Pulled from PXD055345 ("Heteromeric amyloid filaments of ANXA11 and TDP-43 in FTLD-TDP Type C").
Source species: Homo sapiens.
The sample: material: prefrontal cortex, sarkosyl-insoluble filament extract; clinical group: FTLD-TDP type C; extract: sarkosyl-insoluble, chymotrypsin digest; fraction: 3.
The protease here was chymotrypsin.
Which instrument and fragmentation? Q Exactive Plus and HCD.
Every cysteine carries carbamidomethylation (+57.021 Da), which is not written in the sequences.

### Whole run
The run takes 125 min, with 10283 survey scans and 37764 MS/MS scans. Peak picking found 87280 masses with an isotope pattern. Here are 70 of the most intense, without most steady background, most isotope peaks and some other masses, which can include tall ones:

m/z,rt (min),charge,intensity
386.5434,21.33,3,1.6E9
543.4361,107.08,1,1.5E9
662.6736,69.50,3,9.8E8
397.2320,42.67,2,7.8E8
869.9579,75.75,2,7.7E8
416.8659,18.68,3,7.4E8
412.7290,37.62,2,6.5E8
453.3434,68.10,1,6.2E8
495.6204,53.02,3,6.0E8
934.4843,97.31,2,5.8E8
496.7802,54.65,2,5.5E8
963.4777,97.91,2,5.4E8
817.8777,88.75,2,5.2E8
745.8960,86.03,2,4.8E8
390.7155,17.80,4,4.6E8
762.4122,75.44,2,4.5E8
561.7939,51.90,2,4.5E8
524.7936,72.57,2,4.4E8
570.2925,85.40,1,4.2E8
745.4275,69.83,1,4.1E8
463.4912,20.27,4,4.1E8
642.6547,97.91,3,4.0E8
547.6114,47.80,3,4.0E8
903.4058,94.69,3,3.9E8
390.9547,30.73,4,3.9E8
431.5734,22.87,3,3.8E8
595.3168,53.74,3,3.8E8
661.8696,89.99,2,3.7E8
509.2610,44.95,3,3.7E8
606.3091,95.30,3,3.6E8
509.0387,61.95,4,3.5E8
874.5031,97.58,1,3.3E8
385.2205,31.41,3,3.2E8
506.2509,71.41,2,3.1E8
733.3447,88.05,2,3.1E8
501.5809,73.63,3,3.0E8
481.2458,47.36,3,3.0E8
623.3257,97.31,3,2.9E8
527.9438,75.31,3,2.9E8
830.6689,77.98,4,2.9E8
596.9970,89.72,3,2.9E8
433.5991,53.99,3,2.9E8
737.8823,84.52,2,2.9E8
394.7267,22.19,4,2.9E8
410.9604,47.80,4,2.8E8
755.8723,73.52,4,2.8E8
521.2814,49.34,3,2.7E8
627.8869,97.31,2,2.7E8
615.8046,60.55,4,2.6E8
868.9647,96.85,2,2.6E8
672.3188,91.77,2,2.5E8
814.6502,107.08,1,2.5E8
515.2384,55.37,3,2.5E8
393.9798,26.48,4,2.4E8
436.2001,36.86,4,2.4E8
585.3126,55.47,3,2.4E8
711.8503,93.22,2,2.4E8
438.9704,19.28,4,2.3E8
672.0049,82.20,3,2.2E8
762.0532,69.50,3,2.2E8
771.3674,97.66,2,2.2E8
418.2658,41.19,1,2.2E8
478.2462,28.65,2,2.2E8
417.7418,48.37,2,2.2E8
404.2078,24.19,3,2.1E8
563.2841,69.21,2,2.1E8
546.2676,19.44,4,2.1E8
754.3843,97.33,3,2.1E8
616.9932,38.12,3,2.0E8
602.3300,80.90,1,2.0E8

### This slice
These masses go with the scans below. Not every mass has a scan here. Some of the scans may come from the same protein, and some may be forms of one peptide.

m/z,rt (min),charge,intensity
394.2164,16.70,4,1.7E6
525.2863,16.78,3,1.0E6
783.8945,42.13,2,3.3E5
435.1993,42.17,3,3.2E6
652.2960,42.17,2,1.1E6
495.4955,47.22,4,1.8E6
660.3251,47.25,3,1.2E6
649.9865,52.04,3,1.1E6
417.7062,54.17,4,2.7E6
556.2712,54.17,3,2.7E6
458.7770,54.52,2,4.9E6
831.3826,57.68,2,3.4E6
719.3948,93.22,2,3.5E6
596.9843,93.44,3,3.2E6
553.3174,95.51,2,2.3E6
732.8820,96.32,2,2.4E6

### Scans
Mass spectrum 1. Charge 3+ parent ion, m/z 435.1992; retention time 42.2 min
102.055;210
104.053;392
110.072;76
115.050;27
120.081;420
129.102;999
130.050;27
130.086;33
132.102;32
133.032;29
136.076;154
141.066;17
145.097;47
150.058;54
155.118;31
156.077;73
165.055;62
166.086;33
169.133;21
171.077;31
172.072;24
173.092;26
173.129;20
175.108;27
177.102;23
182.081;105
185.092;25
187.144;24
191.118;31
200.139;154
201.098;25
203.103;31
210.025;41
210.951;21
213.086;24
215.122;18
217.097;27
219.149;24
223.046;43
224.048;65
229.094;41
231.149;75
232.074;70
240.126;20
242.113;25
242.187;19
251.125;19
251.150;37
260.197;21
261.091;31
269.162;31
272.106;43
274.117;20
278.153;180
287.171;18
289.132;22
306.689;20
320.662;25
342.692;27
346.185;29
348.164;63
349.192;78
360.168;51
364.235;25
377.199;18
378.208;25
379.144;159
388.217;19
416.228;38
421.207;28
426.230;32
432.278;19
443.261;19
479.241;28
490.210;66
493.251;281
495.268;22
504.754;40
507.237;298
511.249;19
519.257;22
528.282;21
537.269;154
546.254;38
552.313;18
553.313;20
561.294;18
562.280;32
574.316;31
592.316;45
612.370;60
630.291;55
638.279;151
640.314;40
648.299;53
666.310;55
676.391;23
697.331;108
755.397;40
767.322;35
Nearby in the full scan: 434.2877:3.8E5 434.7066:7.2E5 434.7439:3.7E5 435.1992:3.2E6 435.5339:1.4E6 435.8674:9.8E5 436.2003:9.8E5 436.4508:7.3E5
Identified fragments:
120.08: imm. F
104.05: imm. M
507.24: b4
102.06: imm. E
278.15: y2
379.14: int. CAF
537.27: y5
638.28: b5
349.19: y3
490.21: b4-17
666.31: y6
150.06: y1
648.30: y6-18
360.17: b3
272.11: b2-17
767.32: b6
269.16: int. SAK-18
479.24: a4
289.13: b2
519.26: y5-18
388.22: int. TSAK
287.17: int. SAK
Proposed peptide: KCAFMETSAKM - very high
Protein: GTP-binding protein Di-Ras1 (DIRAS1, O95057)

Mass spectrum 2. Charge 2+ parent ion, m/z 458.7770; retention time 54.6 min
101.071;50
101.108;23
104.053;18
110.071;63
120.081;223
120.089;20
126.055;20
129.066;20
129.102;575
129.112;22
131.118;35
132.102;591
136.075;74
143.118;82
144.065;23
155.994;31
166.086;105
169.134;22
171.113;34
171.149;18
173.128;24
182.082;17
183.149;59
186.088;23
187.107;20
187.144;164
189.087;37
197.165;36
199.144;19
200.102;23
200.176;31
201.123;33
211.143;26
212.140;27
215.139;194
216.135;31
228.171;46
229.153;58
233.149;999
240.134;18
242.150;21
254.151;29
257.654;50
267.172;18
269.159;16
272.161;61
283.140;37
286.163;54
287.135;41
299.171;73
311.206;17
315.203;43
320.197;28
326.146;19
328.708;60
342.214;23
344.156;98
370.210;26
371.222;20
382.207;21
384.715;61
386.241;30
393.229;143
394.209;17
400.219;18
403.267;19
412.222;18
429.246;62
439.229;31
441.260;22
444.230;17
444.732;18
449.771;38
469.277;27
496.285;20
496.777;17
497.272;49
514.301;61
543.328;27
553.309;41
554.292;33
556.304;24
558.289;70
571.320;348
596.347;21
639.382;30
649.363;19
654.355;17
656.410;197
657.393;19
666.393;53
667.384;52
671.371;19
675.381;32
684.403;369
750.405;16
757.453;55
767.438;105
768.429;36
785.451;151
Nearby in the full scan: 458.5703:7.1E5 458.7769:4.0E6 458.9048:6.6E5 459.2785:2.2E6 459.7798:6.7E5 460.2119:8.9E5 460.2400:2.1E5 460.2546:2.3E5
Identified fragments:
233.15: y2
132.10: y1
684.40: b7
571.32: b6
656.41: a7
215.14: y2-18
785.45: b8
393.23: b8^2+
767.44: b8-18
344.16: int. SAQG
143.12: int. GI-28
299.17: int. QGI
384.72: b8-17^2+
514.30: b5
272.16: int. GIT
757.45: a8
286.16: b6^2+
666.39: b7-18
667.38: b7-17
257.65: b5^2+
101.07: imm. Q
497.27: b5-17
228.17: b2
315.20: b3
287.14: int. SAQ
553.31: b6-18
449.77: prec-18^2+
768.43: b8-17
171.11: int. GI
554.29: b6-17
200.18: a2
386.24: b4
254.15: int. GIT-18
543.33: a6
370.21: int. AQGI
211.14: b2-17
200.10: int. AQ
101.11: a1
186.09: int. QG
187.11: int. VS
496.29: b5-18
671.37: y7-18
400.22: int. QGIT
Proposed peptide: KVSAQGITL - very high
Protein: Tensin-1 (TNS1, Q9HBL0) (or a close relative)

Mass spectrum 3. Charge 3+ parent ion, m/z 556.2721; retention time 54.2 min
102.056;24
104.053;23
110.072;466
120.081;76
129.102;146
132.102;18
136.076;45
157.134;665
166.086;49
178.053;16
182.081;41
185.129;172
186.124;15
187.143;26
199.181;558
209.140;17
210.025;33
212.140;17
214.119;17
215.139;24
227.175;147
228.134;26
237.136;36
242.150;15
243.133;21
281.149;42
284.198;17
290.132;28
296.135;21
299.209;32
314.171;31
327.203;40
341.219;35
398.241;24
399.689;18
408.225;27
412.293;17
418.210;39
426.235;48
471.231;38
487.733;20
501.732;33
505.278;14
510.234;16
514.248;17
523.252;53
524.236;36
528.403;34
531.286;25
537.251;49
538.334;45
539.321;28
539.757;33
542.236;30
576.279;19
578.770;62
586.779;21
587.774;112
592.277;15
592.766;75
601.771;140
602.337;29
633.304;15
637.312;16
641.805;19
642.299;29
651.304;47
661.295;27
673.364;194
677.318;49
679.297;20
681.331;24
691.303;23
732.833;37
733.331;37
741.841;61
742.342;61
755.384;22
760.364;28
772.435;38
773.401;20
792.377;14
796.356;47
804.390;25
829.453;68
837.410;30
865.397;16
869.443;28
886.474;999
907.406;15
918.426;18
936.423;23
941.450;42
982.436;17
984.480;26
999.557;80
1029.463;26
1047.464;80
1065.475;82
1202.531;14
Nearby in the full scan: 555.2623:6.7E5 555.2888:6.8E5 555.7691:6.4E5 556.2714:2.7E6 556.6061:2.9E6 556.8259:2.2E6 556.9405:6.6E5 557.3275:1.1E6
Identified fragments:
157.13: a2
110.07: imm. H
185.13: b2
120.08: imm. F
742.34: y13^2+ iso1
741.84: y13^2+
677.32: y12^2+
136.08: imm. Y
941.45: y8
281.15: y2
182.08: y1
418.21: y3
471.23: y8^2+
733.33: y13-18^2+ iso1
732.83: y13-18^2+
539.76: y9^2+
314.17: b3
804.39: y7
102.06: imm. E
691.30: y6
296.14: int. SAH
641.81: y11^2+
576.28: y5
Proposed peptide: AIEAGFHHIDSAHVY - very high
Protein: Aldo-keto reductase family 1 member C2 (AKR1C2, P52895)
Probable second peptide in the scan: IIGGVAARDQL, charge 2, m/z 556.83; its peaks: y1 132.10, b2 227.18, b3 284.20, b4 341.22, y4 531.29, y6 673.36, y7 772.44, y8 829.45, y9 886.47, y10 999.56

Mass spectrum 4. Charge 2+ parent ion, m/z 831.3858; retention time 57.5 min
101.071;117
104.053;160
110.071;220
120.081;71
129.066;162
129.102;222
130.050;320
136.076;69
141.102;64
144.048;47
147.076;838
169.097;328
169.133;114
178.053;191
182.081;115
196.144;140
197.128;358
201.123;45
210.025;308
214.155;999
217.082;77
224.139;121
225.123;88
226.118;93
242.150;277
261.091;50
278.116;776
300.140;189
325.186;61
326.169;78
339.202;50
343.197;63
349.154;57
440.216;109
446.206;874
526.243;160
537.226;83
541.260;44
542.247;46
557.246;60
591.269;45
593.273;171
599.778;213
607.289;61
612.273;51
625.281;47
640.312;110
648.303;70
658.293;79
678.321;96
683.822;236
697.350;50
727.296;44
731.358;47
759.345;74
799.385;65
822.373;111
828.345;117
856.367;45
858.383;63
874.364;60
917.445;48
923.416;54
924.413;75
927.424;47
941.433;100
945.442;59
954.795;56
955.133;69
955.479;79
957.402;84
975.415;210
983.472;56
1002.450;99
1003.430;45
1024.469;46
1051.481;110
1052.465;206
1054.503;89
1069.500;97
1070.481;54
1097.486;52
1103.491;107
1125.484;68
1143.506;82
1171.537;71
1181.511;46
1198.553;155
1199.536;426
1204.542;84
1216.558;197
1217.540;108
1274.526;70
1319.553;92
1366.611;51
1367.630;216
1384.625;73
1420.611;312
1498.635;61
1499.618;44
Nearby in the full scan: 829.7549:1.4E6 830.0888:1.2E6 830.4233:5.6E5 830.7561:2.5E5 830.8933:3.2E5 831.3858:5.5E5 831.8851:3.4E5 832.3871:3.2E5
Identified fragments:
214.16: a2
446.21: y4
147.08: y1
278.12: y2
1199.54: b11-17
169.10: int. PA
130.05: y1-17
1420.61: y13
242.15: b2
683.82: b13-18^2+
110.07: imm. H
1367.63: b13-17
599.78: b11-18^2+
1052.47: b10-17
1216.56: b11
300.14: int. PAM
593.27: y5
129.07: y1-18
104.05: imm. M
526.24: b10-18^2+
1198.55: b11-18
224.14: b2-18
101.07: a1
822.37: prec-18^2+
1051.48: b10-18
440.22: b4-18
1103.49: y10
941.43: b9
1002.45: y9
1069.50: b10
1319.55: y12
225.12: b2-17
1204.54: y11
326.17: b3-17
217.08: int. TD
924.41: b9-17
120.08: imm. F
648.30: b12-18^2+
141.10: int. PA-28
858.38: y7
343.20: b3
325.19: b3-18
349.15: y3
923.42: b9-18
261.09: y2-17
542.25: b5-17
541.26: b5-18
Proposed peptide: QITDTTGSHQFPAMQ - very high
Protein: GTP-binding protein Di-Ras1 (DIRAS1, O95057) (or a close relative)

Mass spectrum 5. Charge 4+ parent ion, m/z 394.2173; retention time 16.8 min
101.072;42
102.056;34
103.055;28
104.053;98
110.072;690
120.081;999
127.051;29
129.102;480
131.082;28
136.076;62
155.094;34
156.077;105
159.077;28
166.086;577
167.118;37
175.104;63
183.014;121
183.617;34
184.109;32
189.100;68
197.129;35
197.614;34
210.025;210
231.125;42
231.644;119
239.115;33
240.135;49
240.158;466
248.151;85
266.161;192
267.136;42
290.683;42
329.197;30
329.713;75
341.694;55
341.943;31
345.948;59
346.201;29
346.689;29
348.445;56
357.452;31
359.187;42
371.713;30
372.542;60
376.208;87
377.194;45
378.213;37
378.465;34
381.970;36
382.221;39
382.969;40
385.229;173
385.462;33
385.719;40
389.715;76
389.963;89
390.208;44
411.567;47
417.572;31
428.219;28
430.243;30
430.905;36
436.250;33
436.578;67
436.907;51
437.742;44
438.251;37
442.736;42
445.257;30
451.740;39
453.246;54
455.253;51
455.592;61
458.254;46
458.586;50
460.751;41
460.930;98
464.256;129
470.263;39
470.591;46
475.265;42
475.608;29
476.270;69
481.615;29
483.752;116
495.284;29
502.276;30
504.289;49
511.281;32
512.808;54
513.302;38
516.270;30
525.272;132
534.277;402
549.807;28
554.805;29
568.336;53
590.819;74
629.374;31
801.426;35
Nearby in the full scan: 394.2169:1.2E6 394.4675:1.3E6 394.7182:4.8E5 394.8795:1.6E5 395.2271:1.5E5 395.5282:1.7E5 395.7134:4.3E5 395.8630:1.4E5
Identified fragments:
120.08: imm. F
110.07: imm. H
166.09: y1
534.28: y10^2+
266.16: b2
525.27: y10-18^2+
483.75: y9^2+
389.96: prec-17^4+
376.21: b3-18
248.15: b2-18
389.72: prec-18^4+
590.82: y11^2+
189.10: b3-17^2+
436.58: b12^3+
568.34: b10^2+
436.91: y12^3+
504.29: b9^2+
377.19: b3-17
267.14: y2
101.07: imm. Q
470.26: b13^3+
197.61: b3^2+
417.57: b11^3+
445.26: b8-17^2+
495.28: b9-18^2+
131.08: int. GT-28
159.08: int. GT
Proposed peptide: HKQITARATKDGTF - very high
Protein: Phosphatidylglycerophosphatase and protein-tyrosine phosphatase 1 (PTPMT1, Q8WUK0)

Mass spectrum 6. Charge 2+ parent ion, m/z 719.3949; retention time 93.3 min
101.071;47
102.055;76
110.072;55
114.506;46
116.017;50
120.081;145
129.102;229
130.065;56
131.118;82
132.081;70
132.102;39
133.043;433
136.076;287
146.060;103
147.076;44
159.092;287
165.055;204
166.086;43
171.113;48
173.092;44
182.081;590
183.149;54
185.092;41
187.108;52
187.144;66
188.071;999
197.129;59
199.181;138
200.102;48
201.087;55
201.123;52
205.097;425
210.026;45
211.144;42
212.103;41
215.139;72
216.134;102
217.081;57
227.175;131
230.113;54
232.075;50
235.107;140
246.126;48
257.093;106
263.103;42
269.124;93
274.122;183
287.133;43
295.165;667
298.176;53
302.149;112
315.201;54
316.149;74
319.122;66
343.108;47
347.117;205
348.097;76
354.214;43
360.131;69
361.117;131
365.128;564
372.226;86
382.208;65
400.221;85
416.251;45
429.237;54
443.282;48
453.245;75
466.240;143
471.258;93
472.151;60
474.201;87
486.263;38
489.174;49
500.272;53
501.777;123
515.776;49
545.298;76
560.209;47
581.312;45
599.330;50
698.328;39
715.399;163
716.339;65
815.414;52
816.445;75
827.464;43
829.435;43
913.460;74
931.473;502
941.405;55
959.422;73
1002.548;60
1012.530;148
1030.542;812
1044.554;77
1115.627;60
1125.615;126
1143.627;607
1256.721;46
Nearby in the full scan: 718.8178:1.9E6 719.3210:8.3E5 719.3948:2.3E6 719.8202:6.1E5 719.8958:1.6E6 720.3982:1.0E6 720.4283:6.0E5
Identified fragments:
1030.54: b10
295.17: y2
1143.63: b11
182.08: y1
931.47: b9
136.08: imm. Y
715.40: b7
1012.53: b10-18
466.24: b9^2+
1125.62: b11-18
216.13: b2
545.30: b5
102.06: imm. E
816.45: b8
913.46: b9-18
316.15: int. TDV
1115.63: a11
1002.55: a10
315.20: b3
429.24: int. LTDV
298.18: b3-17
515.78: b10^2+
1256.72: b12
416.25: b4
Proposed peptide: SKVTEGLTDVILY - very high
Protein: Heterogeneous nuclear ribonucleoprotein Q (SYNCRIP, O60506)
Probable second peptide in the scan: GATGLAQCAELCW, charge 2, m/z 718.82; its peaks: y1 205.10, b3 230.11, b4 287.13, y2 365.13, b5 400.22, b6 471.26, b10 959.42

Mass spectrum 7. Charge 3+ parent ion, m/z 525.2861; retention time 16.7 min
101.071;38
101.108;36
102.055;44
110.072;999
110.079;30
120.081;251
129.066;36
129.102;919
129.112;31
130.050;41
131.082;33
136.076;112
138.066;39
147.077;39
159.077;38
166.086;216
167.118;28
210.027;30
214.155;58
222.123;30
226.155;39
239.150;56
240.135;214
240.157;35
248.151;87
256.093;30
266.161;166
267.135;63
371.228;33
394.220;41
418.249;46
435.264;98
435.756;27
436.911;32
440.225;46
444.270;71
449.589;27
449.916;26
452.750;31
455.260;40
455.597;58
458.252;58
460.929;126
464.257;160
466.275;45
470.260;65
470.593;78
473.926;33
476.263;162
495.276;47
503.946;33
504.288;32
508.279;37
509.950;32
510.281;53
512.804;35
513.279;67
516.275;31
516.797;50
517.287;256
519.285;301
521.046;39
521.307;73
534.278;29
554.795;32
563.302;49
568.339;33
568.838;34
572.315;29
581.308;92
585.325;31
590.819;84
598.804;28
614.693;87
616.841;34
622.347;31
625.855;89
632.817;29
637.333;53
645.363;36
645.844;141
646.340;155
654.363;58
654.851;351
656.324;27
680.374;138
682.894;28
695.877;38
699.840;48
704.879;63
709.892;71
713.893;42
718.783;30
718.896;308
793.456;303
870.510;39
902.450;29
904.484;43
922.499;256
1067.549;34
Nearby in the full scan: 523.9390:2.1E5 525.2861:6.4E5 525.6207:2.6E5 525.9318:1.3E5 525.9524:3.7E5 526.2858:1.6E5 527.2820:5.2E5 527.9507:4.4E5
The same neutral mass as scan 5, in a different charge state and at about the same time. Recurring here: that scan's b2, b9^2+, b10^2+, y1, y2, y10^2+ and y11^2+.
Identified fragments:
110.07: imm. H
654.85: y12^2+
718.90: y13^2+
519.29: prec-18^3+
120.08: imm. F
166.09: y1
266.16: b2
646.34: y12-17^2+
645.84: b12-17^2+
625.86: b11^2+
248.15: b2-18
590.82: y11^2+
709.89: y13-18^2+
267.14: y2
654.36: b12^2+
418.25: b7^2+
394.22: b3
101.07: imm. Q
695.88: b13-18^2+
159.08: int. GT
645.36: b12-18^2+
101.11: imm. K
616.84: b11-18^2+
1067.55: y10
568.84: b10^2+ iso1
568.34: b10^2+
131.08: int. GT-28
504.29: b9^2+
129.11: imm. R
534.28: y10^2+
Proposed peptide: HKQITARATKDGTF - very high
Protein: Phosphatidylglycerophosphatase and protein-tyrosine phosphatase 1 (PTPMT1, Q8WUK0)

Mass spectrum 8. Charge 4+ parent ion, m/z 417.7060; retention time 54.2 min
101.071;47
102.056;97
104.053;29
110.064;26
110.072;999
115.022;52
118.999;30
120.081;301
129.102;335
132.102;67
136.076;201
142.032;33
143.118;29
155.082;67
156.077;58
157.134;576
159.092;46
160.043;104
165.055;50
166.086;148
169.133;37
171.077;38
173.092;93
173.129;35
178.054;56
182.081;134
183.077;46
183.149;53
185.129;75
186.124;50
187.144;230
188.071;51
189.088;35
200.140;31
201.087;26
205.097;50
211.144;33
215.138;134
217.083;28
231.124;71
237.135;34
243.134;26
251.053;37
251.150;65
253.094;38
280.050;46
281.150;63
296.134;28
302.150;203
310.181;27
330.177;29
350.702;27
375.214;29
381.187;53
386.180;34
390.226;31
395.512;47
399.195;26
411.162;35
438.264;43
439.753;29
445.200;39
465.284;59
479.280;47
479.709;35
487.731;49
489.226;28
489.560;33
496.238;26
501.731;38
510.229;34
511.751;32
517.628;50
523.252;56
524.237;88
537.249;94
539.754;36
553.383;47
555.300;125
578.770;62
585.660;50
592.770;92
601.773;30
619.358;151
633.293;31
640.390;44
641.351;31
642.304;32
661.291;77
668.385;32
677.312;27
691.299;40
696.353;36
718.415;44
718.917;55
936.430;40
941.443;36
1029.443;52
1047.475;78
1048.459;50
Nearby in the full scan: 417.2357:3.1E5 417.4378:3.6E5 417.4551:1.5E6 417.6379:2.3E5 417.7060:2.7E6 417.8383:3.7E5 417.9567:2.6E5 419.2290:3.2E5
Identified fragments:
110.07: imm. H
157.13: a2
120.08: imm. F
136.08: imm. Y
182.08: y1
102.06: imm. E
185.13: b2
281.15: y2
691.30: y6
941.44: y8
539.75: y9^2+
411.16: int. DSAH
296.13: int. SAH
677.31: y12^2+
Proposed peptide: AIEAGFHHIDSAHVY picked at isotope +1 - high
Protein: Aldo-keto reductase family 1 member C2 (AKR1C2, P52895)

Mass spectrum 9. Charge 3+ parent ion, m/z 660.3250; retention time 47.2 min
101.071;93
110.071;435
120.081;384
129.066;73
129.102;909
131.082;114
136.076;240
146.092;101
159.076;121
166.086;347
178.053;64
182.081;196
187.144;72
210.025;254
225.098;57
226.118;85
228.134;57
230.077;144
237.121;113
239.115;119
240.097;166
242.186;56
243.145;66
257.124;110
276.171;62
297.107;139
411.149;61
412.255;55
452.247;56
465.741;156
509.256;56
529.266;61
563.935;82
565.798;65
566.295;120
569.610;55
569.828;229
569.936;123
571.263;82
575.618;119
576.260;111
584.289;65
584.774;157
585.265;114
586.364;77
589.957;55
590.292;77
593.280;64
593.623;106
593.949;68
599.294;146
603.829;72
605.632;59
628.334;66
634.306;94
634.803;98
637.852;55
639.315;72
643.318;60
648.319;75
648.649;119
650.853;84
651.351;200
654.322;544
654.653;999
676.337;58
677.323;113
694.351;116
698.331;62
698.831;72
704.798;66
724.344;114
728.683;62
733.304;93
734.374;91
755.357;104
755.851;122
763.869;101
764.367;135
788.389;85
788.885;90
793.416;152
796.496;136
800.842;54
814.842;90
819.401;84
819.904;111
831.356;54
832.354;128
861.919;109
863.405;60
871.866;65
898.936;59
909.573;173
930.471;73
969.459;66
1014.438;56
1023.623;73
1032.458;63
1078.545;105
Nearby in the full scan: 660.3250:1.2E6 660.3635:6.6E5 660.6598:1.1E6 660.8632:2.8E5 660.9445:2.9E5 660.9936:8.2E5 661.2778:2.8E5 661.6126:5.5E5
Identified fragments:
654.65: prec-17^3+
654.32: prec-18^3+
110.07: imm. H
120.08: imm. F
166.09: y1
240.10: b2-17
584.77: b10-18^2+
465.74: y8^2+
793.42: y7
764.37: b13^2+
832.35: b7-17
755.85: b13-17^2+
159.08: int. SA
566.30: y5
239.12: b2-18
694.35: y6
585.27: b10-17^2+
131.08: int. SA-28
724.34: y13^2+
237.12: y2
677.32: y6-17
819.90: b14-17^2+
257.12: b2
861.92: y15^2+
755.36: b13-18^2+
634.80: b11-17^2+
634.31: b11-18^2+
101.07: a1
788.89: y14^2+ iso1
788.39: y14^2+
819.40: b14-18^2+
930.47: y8
698.83: b12-17^2+
243.15: int. NK
565.80: y10^2+
1032.46: b9-17
698.33: b12-18^2+
276.17: int. FK
643.32: b11^2+
863.41: b15-17^2+
898.94: b16-17^2+
676.34: y6-18
228.13: int. VQ
225.10: int. SH
452.25: y4
509.26: y9^2+
831.36: b7-18
Proposed peptide: QQFKDSDLSHVQNKSAF - very high
Protein: Heterogeneous nuclear ribonucleoprotein Q (SYNCRIP, O60506)
Probable second peptide in the scan: IKKESPLLNDY, charge 2, m/z 660.37; its peaks: y1 182.08, b2 242.19, y2 297.11, y3 411.15, y6 734.37, b8 909.57, y9 1078.55

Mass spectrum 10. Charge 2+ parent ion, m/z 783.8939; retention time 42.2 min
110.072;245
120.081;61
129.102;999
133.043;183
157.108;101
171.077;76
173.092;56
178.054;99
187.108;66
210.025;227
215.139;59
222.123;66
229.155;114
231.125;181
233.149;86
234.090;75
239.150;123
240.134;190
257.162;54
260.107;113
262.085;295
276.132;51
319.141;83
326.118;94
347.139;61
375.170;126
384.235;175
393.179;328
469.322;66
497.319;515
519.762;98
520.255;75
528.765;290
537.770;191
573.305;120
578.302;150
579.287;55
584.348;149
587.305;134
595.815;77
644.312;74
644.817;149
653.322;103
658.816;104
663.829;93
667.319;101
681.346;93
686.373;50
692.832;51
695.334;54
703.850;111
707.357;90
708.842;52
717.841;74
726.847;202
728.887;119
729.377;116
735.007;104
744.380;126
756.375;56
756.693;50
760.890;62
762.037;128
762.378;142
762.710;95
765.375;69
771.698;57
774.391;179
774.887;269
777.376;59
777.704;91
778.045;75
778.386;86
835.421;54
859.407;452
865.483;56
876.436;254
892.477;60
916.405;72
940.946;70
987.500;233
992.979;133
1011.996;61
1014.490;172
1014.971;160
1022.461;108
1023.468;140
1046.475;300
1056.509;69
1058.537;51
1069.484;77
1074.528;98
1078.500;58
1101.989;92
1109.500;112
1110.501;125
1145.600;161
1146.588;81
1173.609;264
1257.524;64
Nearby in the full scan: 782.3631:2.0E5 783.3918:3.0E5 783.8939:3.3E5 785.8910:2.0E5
Identified fragments:
497.32: b4
859.41: b7
393.18: y3
528.77: b9-18^2+
774.89: prec-18^2+ iso1
1173.61: b10
987.50: b8
537.77: b9^2+
133.04: imm. C(cam)
774.39: prec-18^2+
384.24: b3
1145.60: a10
578.30: b10-18^2+
584.35: b5
587.31: b10^2+
375.17: y3-18
744.38: b6
667.32: b11^2+
1074.53: b9
233.15: y2
717.84: b12^2+
469.32: a4
347.14: int. SVC
215.14: y2-18
708.84: b12-18^2+
Proposed peptide: RQVISCDKSVCTL picked at isotope +1 - very high
Protein: GTP-binding protein Di-Ras1 (DIRAS1, O95057)

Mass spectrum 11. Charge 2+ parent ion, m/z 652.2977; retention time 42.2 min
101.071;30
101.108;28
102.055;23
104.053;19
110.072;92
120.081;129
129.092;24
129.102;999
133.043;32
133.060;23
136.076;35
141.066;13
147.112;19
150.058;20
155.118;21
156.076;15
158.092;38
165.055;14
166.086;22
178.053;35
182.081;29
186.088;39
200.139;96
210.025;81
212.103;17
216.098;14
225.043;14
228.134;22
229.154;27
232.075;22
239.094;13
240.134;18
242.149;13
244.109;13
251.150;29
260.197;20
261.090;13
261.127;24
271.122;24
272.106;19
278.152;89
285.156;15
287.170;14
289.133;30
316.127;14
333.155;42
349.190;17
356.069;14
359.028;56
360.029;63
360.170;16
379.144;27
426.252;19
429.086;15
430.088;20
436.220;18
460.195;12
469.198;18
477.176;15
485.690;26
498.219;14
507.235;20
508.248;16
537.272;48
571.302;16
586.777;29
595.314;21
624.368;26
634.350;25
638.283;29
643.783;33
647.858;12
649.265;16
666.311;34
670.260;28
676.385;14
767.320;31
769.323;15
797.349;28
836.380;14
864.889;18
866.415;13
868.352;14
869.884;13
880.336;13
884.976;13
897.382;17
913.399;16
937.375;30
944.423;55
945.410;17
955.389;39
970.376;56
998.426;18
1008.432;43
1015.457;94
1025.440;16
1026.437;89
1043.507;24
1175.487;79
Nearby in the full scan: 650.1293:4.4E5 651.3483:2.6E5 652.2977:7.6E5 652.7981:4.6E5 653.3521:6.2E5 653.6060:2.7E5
Same neutral mass as scan 1, at another charge and at about the same time. Shared peaks include scan 1's b4, b5, b6, y1, y2, y3, y5 and y6.
Identified fragments:
120.08: imm. F
1015.46: y9
278.15: y2
1026.44: b9
1175.49: y10
944.42: y8
537.27: y5
1008.43: b9-18
666.31: y6
643.78: prec-17^2+
133.04: imm. C(cam)
767.32: b6
289.13: b2
638.28: b5
101.11: a1
797.35: y7
379.14: int. CAF
261.13: y2-17
271.12: b2-18
102.06: imm. E
150.06: y1
507.24: b4
104.05: imm. M
272.11: b2-17
469.20: b8-18^2+
436.22: y4
998.43: y9-17
349.19: y3
360.17: b3
287.17: int. SAK
Proposed peptide: KCAFMETSAKM - very high
Protein: GTP-binding protein Di-Ras1 (DIRAS1, O95057)

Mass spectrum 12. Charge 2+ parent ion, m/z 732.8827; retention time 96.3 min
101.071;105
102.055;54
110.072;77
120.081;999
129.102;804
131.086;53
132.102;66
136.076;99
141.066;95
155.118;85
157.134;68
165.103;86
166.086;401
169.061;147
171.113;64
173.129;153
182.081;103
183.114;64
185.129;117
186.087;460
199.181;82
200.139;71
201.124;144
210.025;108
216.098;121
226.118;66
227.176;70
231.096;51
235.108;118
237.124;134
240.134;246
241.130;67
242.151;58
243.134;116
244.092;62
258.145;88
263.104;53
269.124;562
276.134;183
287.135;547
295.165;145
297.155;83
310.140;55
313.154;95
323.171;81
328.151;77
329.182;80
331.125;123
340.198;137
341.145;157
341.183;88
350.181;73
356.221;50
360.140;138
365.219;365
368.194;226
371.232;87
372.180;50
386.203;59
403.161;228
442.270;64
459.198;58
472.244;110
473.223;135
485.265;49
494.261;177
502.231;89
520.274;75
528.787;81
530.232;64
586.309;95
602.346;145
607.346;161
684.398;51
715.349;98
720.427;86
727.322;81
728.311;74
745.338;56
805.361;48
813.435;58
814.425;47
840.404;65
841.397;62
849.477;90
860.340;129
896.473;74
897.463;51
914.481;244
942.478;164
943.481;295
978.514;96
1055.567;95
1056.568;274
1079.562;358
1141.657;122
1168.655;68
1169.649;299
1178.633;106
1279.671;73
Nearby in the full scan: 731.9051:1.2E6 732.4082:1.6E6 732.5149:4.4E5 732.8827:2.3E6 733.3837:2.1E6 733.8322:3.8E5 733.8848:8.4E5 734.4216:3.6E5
Identified fragments:
120.08: imm. F
269.12: b3-18
287.14: b3
186.09: b2
166.09: y1
365.22: y3
1079.56: y9
368.19: b4-18
494.26: y4
607.35: y5
169.06: b2-17
360.14: int. TEE
473.22: int. TEEI
237.12: y2
1178.63: y10
978.51: y8
849.48: y7
371.23: int. LEK
720.43: y6
727.32: b7-18
329.18: int. EKA
728.31: b7-17
1279.67: y11
840.40: b8-18
841.40: b8-17
386.20: b4
745.34: b7
102.06: imm. E
356.22: int. EIL
372.18: int. EEI
Proposed peptide: ANTVTEEILEKAF - very high
Protein: Heterogeneous nuclear ribonucleoprotein Q (SYNCRIP, O60506)

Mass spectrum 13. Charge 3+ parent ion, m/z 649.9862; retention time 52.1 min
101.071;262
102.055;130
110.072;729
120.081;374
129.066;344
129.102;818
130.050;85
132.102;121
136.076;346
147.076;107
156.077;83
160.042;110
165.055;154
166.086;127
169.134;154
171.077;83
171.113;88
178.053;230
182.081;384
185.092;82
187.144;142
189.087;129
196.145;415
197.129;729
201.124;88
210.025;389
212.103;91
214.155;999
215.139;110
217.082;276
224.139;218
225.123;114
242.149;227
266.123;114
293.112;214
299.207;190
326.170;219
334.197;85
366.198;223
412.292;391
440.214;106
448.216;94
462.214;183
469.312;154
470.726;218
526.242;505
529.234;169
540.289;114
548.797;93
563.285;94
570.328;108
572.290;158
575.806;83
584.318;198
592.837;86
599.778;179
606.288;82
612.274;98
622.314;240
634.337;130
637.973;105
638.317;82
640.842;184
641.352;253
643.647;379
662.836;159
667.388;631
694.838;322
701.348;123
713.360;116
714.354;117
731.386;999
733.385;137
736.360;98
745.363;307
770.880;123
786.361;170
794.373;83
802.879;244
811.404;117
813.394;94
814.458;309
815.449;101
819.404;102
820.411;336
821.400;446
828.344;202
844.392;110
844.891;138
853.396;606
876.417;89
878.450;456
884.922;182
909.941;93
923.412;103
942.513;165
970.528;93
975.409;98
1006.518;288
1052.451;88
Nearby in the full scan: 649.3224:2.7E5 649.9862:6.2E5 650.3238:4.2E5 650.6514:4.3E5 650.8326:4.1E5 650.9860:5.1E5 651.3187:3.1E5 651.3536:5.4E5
Identified fragments:
214.16: a2
731.39: y6
110.07: imm. H
197.13: int. IT-18
667.39: y6-64
853.40: y15^2+
526.24: b10-18^2+
878.45: y7
821.40: y15-64^2+
643.65: prec-18^3+
120.08: imm. F
694.84: y12^2+
814.46: y7-64
745.36: y13^2+
1006.52: y8
217.08: int. TD
101.07: a1
802.88: y14^2+
242.15: b2
366.20: y6^2+
326.17: b3-17
224.14: b2-18
462.21: b9-18^2+
599.78: b11-18^2+
786.36: b8-18
942.51: y8-64
662.84: y12-64^2+
572.29: y9^2+
187.14: int. IT-28
844.89: y15-17^2+
634.34: y5
189.09: int. TD-28
770.88: y14-64^2+
132.10: y1
714.35: y6-17
713.36: y13-64^2+
225.12: b2-17
540.29: y9-64^2+
266.12: int. HQ
215.14: int. IT
844.39: y15-18^2+
440.21: b4-18
923.41: b9-18
736.36: y13-18^2+
909.94: y16^2+
1052.45: b10-17
334.20: y6-64^2+
794.37: y14-17^2+
Proposed peptide: QITDTTGSHQFPAM(+15.99)QRL picked at isotope +1 - very high
Protein: GTP-binding protein Di-Ras1 (DIRAS1, O95057) (or a close relative)

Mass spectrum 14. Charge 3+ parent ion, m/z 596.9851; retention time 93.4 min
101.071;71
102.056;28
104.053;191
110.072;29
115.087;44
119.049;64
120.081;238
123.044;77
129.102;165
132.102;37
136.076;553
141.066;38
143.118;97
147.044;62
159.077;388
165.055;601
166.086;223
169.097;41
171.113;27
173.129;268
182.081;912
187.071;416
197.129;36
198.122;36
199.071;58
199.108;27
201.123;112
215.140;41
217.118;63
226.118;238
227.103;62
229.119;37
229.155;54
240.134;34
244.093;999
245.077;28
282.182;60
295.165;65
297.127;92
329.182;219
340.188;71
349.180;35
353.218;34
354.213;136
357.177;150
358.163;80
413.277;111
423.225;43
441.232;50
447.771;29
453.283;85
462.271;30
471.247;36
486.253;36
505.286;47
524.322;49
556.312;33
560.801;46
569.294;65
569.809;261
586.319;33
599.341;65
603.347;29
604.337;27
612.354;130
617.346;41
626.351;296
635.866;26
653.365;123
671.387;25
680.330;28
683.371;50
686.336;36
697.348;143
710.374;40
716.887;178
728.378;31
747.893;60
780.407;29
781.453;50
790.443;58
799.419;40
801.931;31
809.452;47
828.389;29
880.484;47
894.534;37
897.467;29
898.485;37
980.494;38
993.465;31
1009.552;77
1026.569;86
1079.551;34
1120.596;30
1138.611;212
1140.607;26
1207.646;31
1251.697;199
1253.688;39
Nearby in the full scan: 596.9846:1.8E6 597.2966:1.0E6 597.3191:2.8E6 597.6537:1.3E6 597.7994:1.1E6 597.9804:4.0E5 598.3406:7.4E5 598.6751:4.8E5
Identified fragments:
244.09: b3
182.08: y1
136.08: imm. Y
187.07: b2
159.08: a2
329.18: a4
716.89: y12^2+
357.18: b4
354.21: int. PQK
653.37: int. PQKVAE
453.28: int. PQKV
358.16: int. LDE
101.07: imm. Q
295.17: y2
747.89: b14^2+
781.45: a8
683.37: b13^2+
524.32: int. PQKVA
809.45: b8
880.48: b9
560.80: b11-17^2+
617.35: b12-17^2+
710.37: b7
980.49: y8
471.25: int. LDEI
486.25: int. EKLD
1079.55: y9
1207.65: y10
801.93: y14^2+
1120.60: b11-17
780.41: y6
102.06: imm. E
604.34: y10^2+
Proposed peptide: DAGLPQKVAEKLDEIY - very high
Protein: Heterogeneous nuclear ribonucleoprotein Q (SYNCRIP, O60506)

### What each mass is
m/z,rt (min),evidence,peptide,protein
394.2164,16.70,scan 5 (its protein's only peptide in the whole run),HKQITARATKDGTF,PTPMT1 (rests on one peptide)
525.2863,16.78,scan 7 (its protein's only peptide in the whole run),HKQITARATKDGTF,PTPMT1 (rests on one peptide)
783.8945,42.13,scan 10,RQVISCDKSVCTL picked at isotope +1,DIRAS1
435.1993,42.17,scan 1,KCAFMETSAKM,DIRAS1
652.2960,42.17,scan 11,KCAFMETSAKM,DIRAS1
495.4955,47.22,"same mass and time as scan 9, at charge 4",QQFKDSDLSHVQNKSAF,SYNCRIP
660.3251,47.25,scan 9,QQFKDSDLSHVQNKSAF,SYNCRIP
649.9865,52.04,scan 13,QITDTTGSHQFPAM(+15.99)QRL picked at isotope +1,DIRAS1 (or a close relative)
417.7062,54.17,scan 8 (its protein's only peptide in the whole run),AIEAGFHHIDSAHVY picked at isotope +1,AKR1C2 (rests on one peptide)
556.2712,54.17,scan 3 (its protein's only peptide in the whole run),AIEAGFHHIDSAHVY,AKR1C2 (rests on one peptide)
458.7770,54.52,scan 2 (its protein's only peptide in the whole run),KVSAQGITL,TNS1 (or a close relative) (rests on one peptide)
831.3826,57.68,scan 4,QITDTTGSHQFPAMQ,DIRAS1 (or a close relative)
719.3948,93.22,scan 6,SKVTEGLTDVILY,SYNCRIP
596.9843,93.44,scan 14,DAGLPQKVAEKLDEIY,SYNCRIP
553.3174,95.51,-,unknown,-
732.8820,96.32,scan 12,ANTVTEEILEKAF,SYNCRIP

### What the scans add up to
- Scans 1, 4, 10, 11 and 13: 4 peptides of GTP-binding protein Di-Ras1 (DIRAS1, O95057). These scans cover residues 45-74 and 143-153 of its 198 residues. 2 of the peptides could also come from a close relative.
- Scans 6, 9, 12 and 14: 4 peptides of Heterogeneous nuclear ribonucleoprotein Q (SYNCRIP, O60506). These scans cover residues 32-47, 78-94, 264-276 and 346-358 of its 623 residues.